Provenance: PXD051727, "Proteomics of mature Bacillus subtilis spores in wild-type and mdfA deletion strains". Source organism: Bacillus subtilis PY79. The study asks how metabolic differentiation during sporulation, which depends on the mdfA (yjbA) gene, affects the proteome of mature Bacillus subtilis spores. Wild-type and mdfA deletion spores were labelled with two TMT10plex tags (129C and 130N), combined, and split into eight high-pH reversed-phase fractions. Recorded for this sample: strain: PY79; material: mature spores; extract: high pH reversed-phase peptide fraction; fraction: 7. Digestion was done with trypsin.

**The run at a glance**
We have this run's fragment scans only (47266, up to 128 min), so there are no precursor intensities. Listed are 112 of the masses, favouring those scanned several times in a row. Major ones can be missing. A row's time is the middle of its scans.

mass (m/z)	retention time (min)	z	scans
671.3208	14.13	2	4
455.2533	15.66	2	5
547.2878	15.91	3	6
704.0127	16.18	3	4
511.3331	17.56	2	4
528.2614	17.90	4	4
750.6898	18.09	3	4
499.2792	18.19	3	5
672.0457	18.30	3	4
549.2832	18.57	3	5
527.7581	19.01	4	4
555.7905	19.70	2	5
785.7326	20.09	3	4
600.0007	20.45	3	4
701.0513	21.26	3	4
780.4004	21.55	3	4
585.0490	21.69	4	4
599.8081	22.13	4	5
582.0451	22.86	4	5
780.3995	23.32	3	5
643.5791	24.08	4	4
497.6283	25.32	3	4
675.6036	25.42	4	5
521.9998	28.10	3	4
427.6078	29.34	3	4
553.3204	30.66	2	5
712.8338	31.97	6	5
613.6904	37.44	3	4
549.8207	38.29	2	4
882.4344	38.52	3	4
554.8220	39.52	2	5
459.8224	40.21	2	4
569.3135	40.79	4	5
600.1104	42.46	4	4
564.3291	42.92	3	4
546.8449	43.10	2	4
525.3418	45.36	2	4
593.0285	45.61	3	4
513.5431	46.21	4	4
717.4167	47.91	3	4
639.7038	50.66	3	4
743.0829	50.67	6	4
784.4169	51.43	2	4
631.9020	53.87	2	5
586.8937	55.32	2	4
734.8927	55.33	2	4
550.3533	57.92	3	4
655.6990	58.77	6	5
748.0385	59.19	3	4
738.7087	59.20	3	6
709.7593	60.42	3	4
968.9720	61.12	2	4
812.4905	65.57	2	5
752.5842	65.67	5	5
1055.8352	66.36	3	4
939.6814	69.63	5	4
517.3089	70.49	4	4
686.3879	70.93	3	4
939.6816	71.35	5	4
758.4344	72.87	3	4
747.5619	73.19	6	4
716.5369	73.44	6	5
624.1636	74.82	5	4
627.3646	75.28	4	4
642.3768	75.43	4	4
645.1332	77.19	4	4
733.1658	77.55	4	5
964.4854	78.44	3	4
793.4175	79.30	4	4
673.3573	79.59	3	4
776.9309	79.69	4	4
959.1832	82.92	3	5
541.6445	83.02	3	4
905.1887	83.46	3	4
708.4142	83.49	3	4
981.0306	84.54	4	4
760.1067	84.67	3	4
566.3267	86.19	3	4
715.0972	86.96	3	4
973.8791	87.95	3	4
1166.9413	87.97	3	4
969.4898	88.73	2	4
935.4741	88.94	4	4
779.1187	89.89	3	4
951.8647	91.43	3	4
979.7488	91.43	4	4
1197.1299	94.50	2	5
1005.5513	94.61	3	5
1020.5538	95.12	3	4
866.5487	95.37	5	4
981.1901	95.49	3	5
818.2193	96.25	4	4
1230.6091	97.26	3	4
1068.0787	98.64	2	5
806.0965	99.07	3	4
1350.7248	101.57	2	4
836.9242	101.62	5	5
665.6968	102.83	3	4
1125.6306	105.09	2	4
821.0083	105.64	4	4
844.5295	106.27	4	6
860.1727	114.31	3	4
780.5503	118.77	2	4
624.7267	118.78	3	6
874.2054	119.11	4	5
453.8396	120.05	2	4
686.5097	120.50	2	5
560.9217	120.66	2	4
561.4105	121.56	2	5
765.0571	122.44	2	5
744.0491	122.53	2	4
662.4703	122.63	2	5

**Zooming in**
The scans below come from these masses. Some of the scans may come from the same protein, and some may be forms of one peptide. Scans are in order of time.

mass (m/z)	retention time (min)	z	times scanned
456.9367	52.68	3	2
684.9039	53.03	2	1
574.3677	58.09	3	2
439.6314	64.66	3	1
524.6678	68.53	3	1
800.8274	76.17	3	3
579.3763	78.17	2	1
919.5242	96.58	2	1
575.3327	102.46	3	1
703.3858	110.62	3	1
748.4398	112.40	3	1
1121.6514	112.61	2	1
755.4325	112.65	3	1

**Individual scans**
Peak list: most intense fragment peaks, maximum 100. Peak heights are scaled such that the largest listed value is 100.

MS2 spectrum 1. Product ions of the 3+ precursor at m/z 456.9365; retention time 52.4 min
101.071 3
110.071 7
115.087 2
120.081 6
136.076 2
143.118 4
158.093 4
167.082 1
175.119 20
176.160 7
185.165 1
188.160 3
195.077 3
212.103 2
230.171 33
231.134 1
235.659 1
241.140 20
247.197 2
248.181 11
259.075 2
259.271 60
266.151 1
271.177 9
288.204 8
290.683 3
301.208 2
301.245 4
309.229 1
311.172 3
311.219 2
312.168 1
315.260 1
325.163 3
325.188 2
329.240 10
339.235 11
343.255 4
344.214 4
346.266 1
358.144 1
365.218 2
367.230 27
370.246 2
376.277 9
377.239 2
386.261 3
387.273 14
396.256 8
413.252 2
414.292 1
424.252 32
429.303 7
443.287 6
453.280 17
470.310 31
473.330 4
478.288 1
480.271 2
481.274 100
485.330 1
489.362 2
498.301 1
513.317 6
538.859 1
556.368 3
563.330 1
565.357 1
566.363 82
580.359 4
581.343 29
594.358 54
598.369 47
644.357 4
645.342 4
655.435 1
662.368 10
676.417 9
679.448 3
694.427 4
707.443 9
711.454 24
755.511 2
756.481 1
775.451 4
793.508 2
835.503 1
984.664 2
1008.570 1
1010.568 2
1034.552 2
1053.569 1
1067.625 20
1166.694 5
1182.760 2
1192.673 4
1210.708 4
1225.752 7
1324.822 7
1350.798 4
ID: [+229.1629]-HGGILQM[+15.9949]VLR
ID confidence: 99%
Protein: Aconitate hydratase A (citB, P09339)
Fragment annotation:
mz,ion
101.071,immonium Q
110.071,immonium H
158.093,y1-NH3
175.119,y1
230.171,whole tag
241.140,b3 2+
271.177,y2-NH3
288.204,y2
339.235,a1
367.230,b1
370.246,y3-NH3
387.273,y3
396.256,a2
424.252,b2
453.280,a3
470.310,y4-CH4SO
481.274,b3
566.363,a4
594.358,b4
598.369,y5-CH4SO
645.342,y5-NH3
662.368,y5
679.448,a5
707.443,b5
711.454,y6-CH4SO
775.451,y6
835.503,b6

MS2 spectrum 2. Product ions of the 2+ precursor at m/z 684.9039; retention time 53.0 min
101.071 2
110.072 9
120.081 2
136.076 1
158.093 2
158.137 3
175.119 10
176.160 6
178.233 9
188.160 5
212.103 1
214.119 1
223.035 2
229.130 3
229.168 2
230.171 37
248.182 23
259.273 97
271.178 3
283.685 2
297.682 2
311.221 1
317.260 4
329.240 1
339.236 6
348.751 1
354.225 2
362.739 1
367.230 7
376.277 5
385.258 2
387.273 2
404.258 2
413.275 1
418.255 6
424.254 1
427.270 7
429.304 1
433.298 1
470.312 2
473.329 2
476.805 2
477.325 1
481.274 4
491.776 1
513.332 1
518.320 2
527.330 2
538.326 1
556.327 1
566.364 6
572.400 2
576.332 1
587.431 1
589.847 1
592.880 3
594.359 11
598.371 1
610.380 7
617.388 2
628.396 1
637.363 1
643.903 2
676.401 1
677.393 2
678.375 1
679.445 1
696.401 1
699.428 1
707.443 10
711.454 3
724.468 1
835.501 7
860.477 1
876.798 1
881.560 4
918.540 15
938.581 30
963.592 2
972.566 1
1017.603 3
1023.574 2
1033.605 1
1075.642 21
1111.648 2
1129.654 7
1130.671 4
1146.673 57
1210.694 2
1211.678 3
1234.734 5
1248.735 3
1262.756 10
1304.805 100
Same neutral mass as scan 1, in a different charge state. Shared peaks include that scan's b1, b2, b3, b4, b5, b6, y1 and y3.
ID: [+229.1629]-HGGILQM[+15.9949]VLR
ID confidence: 90%
Protein: Aconitate hydratase A (citB, P09339)
Fragment annotation:
mz,ion
101.071,immonium Q
110.072,immonium H
158.093,y1-NH3
175.119,y1
230.171,whole tag
271.178,y2-NH3
339.236,a1
354.225,b5 2+
367.230,b1
387.273,y3
418.255,b6 2+
424.254,b2
470.312,y4-CH4SO
481.274,b3
491.776,b7 2+
566.364,a4
594.359,b4
598.371,y5-CH4SO
679.445,a5
707.443,b5
711.454,y6-CH4SO
835.501,b6
881.560,y8-CH4SO
918.540,b7-CH4SO
938.581,y9-CH4SO
1017.603,b8-CH4SO

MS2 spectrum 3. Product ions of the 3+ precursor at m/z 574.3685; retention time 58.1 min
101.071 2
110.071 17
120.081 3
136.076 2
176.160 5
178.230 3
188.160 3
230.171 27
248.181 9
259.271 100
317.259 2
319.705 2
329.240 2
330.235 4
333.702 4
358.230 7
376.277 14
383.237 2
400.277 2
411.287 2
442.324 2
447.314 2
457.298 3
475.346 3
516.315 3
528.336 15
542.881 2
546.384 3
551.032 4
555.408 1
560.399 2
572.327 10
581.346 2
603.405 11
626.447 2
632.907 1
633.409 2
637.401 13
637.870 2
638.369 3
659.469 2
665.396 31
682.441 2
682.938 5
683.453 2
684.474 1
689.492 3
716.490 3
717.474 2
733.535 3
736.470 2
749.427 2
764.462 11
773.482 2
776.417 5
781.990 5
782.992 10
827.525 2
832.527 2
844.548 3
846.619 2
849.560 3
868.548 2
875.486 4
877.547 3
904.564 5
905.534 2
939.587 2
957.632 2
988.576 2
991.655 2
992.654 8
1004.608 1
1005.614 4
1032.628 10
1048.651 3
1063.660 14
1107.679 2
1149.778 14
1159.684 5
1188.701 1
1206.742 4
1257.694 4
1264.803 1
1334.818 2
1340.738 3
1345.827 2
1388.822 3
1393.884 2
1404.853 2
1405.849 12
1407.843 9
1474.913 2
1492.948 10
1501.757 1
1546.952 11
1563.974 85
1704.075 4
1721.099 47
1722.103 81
ID: [+229.1629]-QVDGFVIK[+229.1629]K[+229.1629]
ID confidence: 90%
Protein: Aconitate hydratase A (citB, P09339)
Fragment annotation:
mz,ion
101.071,immonium Q
120.081,immonium F
230.171,whole tag
330.235,a1
358.230,b1
376.277,y1
457.298,b2
572.327,b3
632.907,y7 2+
682.441,y8 2+
733.535,y2
776.417,b5
846.619,y3
875.486,b6
988.576,b7
1149.778,y6
1264.803,y7
1345.827,b8
1721.099,prec
1722.103,prec iso1

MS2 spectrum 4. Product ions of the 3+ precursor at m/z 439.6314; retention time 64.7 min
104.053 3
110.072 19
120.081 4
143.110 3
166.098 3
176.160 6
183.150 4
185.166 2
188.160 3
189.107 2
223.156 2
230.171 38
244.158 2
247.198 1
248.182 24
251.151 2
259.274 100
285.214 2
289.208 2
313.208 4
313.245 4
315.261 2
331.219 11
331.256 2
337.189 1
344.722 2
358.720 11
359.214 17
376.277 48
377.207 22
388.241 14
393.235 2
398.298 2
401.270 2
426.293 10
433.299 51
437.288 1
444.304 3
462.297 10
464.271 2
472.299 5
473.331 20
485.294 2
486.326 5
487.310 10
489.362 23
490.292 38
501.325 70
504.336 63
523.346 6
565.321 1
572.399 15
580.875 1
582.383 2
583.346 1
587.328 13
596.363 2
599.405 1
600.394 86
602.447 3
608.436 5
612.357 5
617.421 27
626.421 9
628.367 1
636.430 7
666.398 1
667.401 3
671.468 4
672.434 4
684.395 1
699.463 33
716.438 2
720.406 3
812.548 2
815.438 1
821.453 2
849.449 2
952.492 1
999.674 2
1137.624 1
ID: [+229.1629]-TGLVVLAGK[+229.1629] isolated at M+1
ID confidence: 99%
Protein: Aconitate hydratase A (citB, P09339)
Fragment annotation:
mz,ion
230.171,whole tag
244.158,y3-NH3 2+
331.219,b1
376.277,y1
388.241,b2
433.299,y2
473.331,a3
486.326,y3-H2O
487.310,y3-NH3
501.325,b3
504.336,y3
572.399,a4
582.383,b4-H2O
600.394,b4
617.421,y4
671.468,a5
699.463,b5
812.548,b6

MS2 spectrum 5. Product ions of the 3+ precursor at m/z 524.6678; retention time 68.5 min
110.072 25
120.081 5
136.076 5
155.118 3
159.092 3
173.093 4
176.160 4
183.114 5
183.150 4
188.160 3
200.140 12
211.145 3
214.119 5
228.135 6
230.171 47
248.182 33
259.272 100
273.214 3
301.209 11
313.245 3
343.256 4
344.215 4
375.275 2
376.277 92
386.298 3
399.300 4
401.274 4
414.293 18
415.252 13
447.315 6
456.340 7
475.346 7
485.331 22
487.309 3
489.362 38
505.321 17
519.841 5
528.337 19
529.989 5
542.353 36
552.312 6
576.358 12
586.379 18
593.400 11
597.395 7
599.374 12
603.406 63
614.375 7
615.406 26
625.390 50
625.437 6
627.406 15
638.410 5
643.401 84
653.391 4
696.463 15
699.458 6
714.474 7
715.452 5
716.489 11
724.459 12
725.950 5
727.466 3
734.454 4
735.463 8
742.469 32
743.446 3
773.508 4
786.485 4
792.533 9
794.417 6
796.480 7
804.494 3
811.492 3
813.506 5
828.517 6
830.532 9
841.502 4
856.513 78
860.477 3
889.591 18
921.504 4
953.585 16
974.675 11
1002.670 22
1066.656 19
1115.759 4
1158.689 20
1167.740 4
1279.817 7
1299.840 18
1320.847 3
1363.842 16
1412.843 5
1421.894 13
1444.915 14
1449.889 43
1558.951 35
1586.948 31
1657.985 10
ID: [+229.1629]-ALAGTVNINLK[+229.1629]
ID confidence: 99%
Protein: Aconitate hydratase A (citB, P09339)
Fragment annotation:
mz,ion
200.140,internal-NI-CO
214.119,internal-VN
228.135,internal-NI
230.171,whole tag
273.214,a1
301.209,b1
376.277,y1
386.298,a2
414.293,b2
485.331,b3
489.362,y2
542.353,b4
586.379,y3-NH3
603.406,y3
615.406,a5
625.390,b5-H2O
643.401,b5
699.458,y4-NH3
714.474,a6
716.489,y4
724.459,b6-H2O
742.469,b6
813.506,y5-NH3
828.517,a7
830.532,y5
856.513,b7

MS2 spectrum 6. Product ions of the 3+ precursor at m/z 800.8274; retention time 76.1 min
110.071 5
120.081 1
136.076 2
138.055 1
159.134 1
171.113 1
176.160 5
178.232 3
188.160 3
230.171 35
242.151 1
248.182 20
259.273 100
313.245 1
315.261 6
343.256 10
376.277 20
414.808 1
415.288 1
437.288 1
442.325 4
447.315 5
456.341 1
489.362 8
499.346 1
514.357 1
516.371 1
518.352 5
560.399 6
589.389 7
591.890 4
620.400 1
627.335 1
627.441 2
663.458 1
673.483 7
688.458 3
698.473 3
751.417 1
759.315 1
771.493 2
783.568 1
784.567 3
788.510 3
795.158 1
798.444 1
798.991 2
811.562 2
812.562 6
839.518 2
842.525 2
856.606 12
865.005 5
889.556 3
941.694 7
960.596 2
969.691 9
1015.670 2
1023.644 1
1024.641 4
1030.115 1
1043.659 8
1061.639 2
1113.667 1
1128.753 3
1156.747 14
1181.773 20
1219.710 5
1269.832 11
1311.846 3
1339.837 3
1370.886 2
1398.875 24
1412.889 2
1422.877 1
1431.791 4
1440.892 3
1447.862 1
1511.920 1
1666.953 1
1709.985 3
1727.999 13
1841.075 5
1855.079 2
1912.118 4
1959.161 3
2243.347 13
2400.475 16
ID: [+229.1629]-LVGK[+229.1629]LPN[+0.9840]GTTATDLALK[+229.1629]
ID confidence: 98%
Protein: Aconitate hydratase A (citB, P09339)
Fragment annotation:
mz,ion
230.171,whole tag
315.261,a1
343.256,b1
376.277,y1
442.325,b2
489.362,y2
499.346,b3
514.357,internal-VGK[+229.1629]
560.399,y3
627.441,internal-VGK[+229.1629]L
673.483,y4
788.510,y5
795.158,prec-NH3 3+
856.606,b4
889.556,y6
941.694,a5
960.596,y7
969.691,b5
1061.639,y8
1181.773,b7
1219.710,y10
1311.846,a9
1339.837,b9
1412.889,a10
1422.877,b10-H2O
1431.791,y12
1440.892,b10
1511.920,b11
1709.985,b13-H2O
1727.999,b13
1841.075,b14
1912.118,b15
1959.161,y15
2400.475,prec

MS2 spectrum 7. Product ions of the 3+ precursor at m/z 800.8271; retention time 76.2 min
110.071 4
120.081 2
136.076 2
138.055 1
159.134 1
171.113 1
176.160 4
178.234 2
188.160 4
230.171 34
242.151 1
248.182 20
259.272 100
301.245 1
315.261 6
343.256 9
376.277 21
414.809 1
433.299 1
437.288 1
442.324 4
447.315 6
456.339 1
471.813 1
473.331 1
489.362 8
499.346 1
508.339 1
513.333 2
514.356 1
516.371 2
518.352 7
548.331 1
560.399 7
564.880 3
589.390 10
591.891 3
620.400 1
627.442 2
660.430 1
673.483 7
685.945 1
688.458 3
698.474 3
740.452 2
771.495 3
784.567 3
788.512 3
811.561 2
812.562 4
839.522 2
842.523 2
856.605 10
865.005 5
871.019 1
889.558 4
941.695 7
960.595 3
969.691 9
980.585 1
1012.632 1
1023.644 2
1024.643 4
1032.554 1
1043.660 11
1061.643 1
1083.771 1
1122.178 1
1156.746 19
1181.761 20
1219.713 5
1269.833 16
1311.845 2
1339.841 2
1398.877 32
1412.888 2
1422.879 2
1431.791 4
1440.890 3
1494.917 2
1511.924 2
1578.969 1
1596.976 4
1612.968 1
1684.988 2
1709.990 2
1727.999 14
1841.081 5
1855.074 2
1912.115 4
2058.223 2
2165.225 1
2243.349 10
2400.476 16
The same precursor as scan 6 and at about the same time. Recurring here: scan 6's y3, y4, y5, y6, y7, y8, y10 and y12.
ID: [+229.1629]-LVGK[+229.1629]LPN[+0.9840]GTTATDLALK[+229.1629]
ID confidence: 98%
Protein: Aconitate hydratase A (citB, P09339)
Fragment annotation:
mz,ion
230.171,whole tag
315.261,a1
343.256,b1
376.277,y1
442.324,b2
489.362,y2
499.346,b3
514.356,internal-VGK[+229.1629]
560.399,y3
627.442,internal-VGK[+229.1629]L
673.483,y4
788.512,y5
856.605,b4
889.558,y6
941.695,a5
960.595,y7
969.691,b5
1061.643,y8
1181.761,b7
1219.713,y10
1311.845,a9
1339.841,b9
1412.888,a10
1422.879,b10-H2O
1431.791,y12
1440.890,b10
1511.924,b11
1612.968,b12
1709.990,b13-H2O
1727.999,b13
1841.081,b14
1912.115,b15
2058.223,y16
2400.476,prec

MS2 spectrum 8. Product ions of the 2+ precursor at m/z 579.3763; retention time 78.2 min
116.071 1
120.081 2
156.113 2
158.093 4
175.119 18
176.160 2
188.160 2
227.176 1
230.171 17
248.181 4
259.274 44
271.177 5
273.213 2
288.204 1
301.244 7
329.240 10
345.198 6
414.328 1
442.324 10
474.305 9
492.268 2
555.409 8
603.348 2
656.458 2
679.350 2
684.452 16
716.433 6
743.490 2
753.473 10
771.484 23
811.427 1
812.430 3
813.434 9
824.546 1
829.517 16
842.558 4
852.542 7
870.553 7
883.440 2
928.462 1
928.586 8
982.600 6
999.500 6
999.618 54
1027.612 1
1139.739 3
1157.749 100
ID: [+229.1629]-VLLESVLR
ID confidence: 99%
Protein: Aconitate hydratase A (citB, P09339)
Fragment annotation:
mz,ion
158.093,y1-NH3
175.119,y1
230.171,whole tag
271.177,y2-NH3
288.204,y2
301.244,a1
329.240,b1
414.328,a2
442.324,b2
474.305,y4
555.409,b3
603.348,y5
656.458,a4
684.452,b4
716.433,y6
743.490,a5
753.473,b5-H2O
771.484,b5
829.517,y7
842.558,a6
852.542,b6-H2O
870.553,b6
1157.749,prec

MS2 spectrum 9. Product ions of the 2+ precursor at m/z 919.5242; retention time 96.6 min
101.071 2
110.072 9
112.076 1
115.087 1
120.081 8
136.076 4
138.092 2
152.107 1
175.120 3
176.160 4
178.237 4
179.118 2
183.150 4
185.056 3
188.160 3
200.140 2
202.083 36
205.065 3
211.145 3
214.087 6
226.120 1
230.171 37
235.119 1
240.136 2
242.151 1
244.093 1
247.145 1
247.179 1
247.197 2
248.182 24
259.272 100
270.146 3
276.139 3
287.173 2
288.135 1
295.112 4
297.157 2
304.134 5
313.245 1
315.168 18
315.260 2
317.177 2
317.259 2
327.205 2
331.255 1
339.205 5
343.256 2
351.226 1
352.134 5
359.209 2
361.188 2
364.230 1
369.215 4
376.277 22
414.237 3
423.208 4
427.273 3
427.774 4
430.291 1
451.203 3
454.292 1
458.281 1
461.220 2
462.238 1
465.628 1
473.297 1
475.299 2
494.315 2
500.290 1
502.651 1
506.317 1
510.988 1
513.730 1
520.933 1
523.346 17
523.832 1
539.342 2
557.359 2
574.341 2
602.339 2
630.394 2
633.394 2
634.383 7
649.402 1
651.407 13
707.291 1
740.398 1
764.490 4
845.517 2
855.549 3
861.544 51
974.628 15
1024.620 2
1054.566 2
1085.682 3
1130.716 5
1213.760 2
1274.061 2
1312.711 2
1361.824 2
ID: SNLVFM[+15.9949]GVLPLQFK[+229.1629]
ID confidence: 99%
Protein: Aconitate hydratase A (citB, P09339)
Fragment annotation:
mz,ion
101.071,immonium Q
120.081,immonium F
185.056,b2-NH3
202.083,b2
230.171,whole tag
287.173,a3
297.157,b3-H2O
304.134,internal-M[+15.9949]GV
315.168,b3
327.205,internal-NLV
339.205,internal-PLQ
352.134,internal-FM[+15.9949]G
376.277,y1
414.237,b4
451.203,internal-VFM[+15.9949]G
506.317,y2-NH3
523.346,y2
633.394,y3-H2O
634.383,y3-NH3
651.407,y3
764.490,y4
861.544,y5
974.628,y6
1130.716,y8
1213.760,y9-CH4SO

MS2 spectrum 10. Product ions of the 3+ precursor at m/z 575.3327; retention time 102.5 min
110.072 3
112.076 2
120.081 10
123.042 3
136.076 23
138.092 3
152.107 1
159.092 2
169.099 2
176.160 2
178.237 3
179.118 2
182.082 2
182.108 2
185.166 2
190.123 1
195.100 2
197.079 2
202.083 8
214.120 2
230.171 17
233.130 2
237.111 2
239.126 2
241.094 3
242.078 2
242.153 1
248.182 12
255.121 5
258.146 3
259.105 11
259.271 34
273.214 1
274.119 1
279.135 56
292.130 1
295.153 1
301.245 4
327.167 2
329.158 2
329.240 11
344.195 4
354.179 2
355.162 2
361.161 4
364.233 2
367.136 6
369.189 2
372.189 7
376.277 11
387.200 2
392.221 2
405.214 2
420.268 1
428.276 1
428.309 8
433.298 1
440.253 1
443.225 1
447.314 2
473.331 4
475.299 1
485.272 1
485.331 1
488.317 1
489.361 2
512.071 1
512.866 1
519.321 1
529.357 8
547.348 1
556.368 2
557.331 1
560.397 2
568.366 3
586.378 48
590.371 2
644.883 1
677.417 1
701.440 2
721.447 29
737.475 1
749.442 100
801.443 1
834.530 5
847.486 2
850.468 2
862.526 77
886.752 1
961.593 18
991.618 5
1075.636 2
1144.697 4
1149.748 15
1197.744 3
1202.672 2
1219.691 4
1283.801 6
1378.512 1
ID: [+229.1629]-VVTGYLVNSGLLPY
ID confidence: 99%
Protein: Aconitate hydratase A (citB, P09339)
Fragment annotation:
mz,ion
136.076,immonium Y
182.082,y1
202.083,internal-NS
214.120,internal-VN
230.171,whole tag
241.094,internal-NSG-H2O
258.146,internal-VTG
259.105,internal-NSG
279.135,y2
301.245,a1
329.240,b1
372.189,internal-NSGL
392.221,y3
428.309,b2
529.357,b3
568.366,b4-H2O
586.378,b4
721.447,a5
749.442,b5
834.530,a6
862.526,b6
961.593,b7
1075.636,b8
1202.672,b10-NH3
1219.691,b10

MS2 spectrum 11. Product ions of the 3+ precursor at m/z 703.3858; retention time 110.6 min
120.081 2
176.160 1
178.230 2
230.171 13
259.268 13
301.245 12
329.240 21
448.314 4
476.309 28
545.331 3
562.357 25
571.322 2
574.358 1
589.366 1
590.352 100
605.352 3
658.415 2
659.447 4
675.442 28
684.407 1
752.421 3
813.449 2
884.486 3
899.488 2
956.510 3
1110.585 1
ID: [+229.1629]-FVEFFGPGIAELPLADR isolated at M+1
ID confidence: 98%
Protein: Aconitate hydratase A (citB, P09339)
Fragment annotation:
mz,ion
120.081,immonium F
230.171,whole tag
448.314,a2
476.309,b2
571.322,y5
605.352,b3
684.407,y6
752.421,b4
813.449,y7
884.486,y8
899.488,b5
956.510,b6
1110.585,b8

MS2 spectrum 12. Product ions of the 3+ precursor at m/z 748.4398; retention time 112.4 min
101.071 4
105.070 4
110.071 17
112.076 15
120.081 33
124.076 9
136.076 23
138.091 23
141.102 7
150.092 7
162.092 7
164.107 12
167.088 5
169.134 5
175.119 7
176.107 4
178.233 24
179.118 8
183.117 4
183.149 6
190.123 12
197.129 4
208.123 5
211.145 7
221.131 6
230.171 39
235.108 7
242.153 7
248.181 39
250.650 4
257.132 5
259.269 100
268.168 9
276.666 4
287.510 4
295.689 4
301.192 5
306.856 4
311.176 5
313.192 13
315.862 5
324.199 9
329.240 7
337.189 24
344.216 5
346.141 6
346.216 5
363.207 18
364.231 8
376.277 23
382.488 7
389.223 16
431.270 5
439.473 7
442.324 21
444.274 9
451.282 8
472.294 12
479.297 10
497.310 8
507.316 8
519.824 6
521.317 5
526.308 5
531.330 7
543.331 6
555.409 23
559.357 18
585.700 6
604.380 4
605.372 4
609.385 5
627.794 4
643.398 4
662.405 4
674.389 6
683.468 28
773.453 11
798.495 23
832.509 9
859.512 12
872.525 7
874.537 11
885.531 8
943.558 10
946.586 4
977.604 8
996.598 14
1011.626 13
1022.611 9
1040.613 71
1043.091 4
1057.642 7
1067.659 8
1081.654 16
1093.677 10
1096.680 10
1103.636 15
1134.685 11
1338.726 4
ID: [+229.1629]-VILQDFTGVPAVVDLASLR isolated at M+1
ID confidence: 99%
Protein: Aconitate hydratase A (citB, P09339)
Fragment annotation:
mz,ion
101.071,immonium Q
120.081,immonium F
175.119,y1
179.118,y3-H2O 2+
230.171,whole tag
268.168,internal-VPA
329.240,b1
442.324,b2
555.409,b3
559.357,y5
674.389,y6
683.468,b4
773.453,y7
798.495,b5
872.525,y8
943.558,y9
1022.611,y10-H2O
1040.613,y10
1103.636,b8

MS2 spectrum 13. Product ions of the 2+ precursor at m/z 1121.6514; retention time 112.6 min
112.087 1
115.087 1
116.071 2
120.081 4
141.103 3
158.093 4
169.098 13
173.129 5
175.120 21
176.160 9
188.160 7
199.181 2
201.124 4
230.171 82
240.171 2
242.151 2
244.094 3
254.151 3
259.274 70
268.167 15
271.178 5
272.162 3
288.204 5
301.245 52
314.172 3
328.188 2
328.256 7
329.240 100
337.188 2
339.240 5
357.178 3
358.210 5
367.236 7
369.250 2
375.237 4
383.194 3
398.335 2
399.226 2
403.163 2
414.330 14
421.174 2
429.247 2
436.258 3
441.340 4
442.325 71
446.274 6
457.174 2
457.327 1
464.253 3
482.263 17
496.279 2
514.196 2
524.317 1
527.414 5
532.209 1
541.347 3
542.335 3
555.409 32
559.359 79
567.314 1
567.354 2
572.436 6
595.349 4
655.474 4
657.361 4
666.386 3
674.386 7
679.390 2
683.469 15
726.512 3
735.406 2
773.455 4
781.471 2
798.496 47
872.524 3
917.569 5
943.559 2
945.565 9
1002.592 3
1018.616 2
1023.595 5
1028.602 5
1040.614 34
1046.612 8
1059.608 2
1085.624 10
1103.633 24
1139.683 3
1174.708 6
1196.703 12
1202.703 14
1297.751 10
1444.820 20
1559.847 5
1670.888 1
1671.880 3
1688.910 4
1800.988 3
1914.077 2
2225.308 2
ID: [+229.1629]-VILQDFTGVPAVVDLASLR
ID confidence: 99%
Protein: Aconitate hydratase A (citB, P09339)
Fragment annotation:
mz,ion
112.087,immonium R-NH3
120.081,immonium F
141.103,internal-PA-CO
158.093,y1-NH3
169.098,internal-PA
173.129,internal-SL-CO
175.120,y1
201.124,internal-SL
230.171,whole tag
242.151,internal-LQ
244.094,internal-QD
254.151,internal-GVP
268.167,internal-VPA
271.178,y2-NH3
272.162,internal-LAS
288.204,y2
301.245,a1
314.172,internal-VVD
328.188,internal-VDL
329.240,b1
357.178,internal-LQD
358.210,y3-NH3
367.236,internal-VPAV
375.237,y3
399.226,internal-VDLA
414.330,a2
421.174,internal-DFTG
429.247,y4-NH3
442.325,b2
446.274,y4
482.263,internal-PAVVD
527.414,a3
541.347,y5-H2O
542.335,y5-NH3
555.409,b3
559.359,y5
595.349,internal-PAVVDL
655.474,a4
657.361,y6-NH3
674.386,y6
683.469,b4
773.455,y7
781.471,b5-NH3
798.496,b5
872.524,y8
917.569,a6
943.559,y9
945.565,b6
1018.616,a7
1023.595,y10-NH3
1028.602,b7-H2O
1040.614,y10
1046.612,b7
1085.624,b8-H2O
1103.633,b8
1139.683,y11
1174.708,a9
1196.703,y12
1202.703,b9
1297.751,y13
1444.820,y14
1559.847,y15
1670.888,y16-NH3
1671.880,y16-NH3 iso1
1800.988,y17
1914.077,y18

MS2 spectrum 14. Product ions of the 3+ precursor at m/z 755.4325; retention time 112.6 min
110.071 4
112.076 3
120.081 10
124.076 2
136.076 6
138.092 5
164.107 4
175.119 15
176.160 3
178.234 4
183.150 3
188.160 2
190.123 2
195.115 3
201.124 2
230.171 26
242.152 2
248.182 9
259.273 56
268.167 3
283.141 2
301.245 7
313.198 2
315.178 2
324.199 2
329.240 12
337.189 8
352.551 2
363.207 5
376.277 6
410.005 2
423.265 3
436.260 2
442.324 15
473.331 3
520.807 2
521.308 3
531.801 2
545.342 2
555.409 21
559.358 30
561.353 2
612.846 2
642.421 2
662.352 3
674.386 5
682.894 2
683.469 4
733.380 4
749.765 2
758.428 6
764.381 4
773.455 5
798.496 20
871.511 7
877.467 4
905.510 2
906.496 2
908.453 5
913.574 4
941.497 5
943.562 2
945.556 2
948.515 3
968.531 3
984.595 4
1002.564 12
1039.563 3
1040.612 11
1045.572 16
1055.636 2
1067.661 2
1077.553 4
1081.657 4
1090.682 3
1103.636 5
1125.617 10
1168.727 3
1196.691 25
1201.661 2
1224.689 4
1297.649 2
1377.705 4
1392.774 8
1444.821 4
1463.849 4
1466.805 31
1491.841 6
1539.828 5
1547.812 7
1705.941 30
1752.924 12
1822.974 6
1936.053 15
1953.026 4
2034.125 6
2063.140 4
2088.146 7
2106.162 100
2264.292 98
ID: no reliable match

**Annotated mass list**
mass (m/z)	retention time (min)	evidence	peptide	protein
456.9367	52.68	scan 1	[+229.1629]-HGGILQM[+15.9949]VLR	citB
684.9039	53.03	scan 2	[+229.1629]-HGGILQM[+15.9949]VLR	citB
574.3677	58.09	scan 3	[+229.1629]-QVDGFVIK[+229.1629]K[+229.1629]	citB
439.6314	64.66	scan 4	[+229.1629]-TGLVVLAGK[+229.1629] isolated at M+1	citB
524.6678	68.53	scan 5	[+229.1629]-ALAGTVNINLK[+229.1629]	citB
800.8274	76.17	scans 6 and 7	[+229.1629]-LVGK[+229.1629]LPN[+0.9840]GTTATDLALK[+229.1629]	citB
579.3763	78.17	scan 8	[+229.1629]-VLLESVLR	citB
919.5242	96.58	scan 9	SNLVFM[+15.9949]GVLPLQFK[+229.1629]	citB
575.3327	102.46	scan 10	[+229.1629]-VVTGYLVNSGLLPY	citB
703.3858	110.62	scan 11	[+229.1629]-FVEFFGPGIAELPLADR isolated at M+1	citB
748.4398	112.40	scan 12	[+229.1629]-VILQDFTGVPAVVDLASLR isolated at M+1	citB
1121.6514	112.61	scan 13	[+229.1629]-VILQDFTGVPAVVDLASLR	citB
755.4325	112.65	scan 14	unlabelled	-

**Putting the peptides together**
- Scans 1, 2, 3, 4, 5, 6, 7, 8, 9, 10, 11, 12 and 13: 10 peptides of Aconitate hydratase A (citB, P09339). These scans cover residues 51-67, 93-111, 261-277, 291-307, 490-503, 574-584, 778-786, 820-833 and 894-903 of its 909 residues.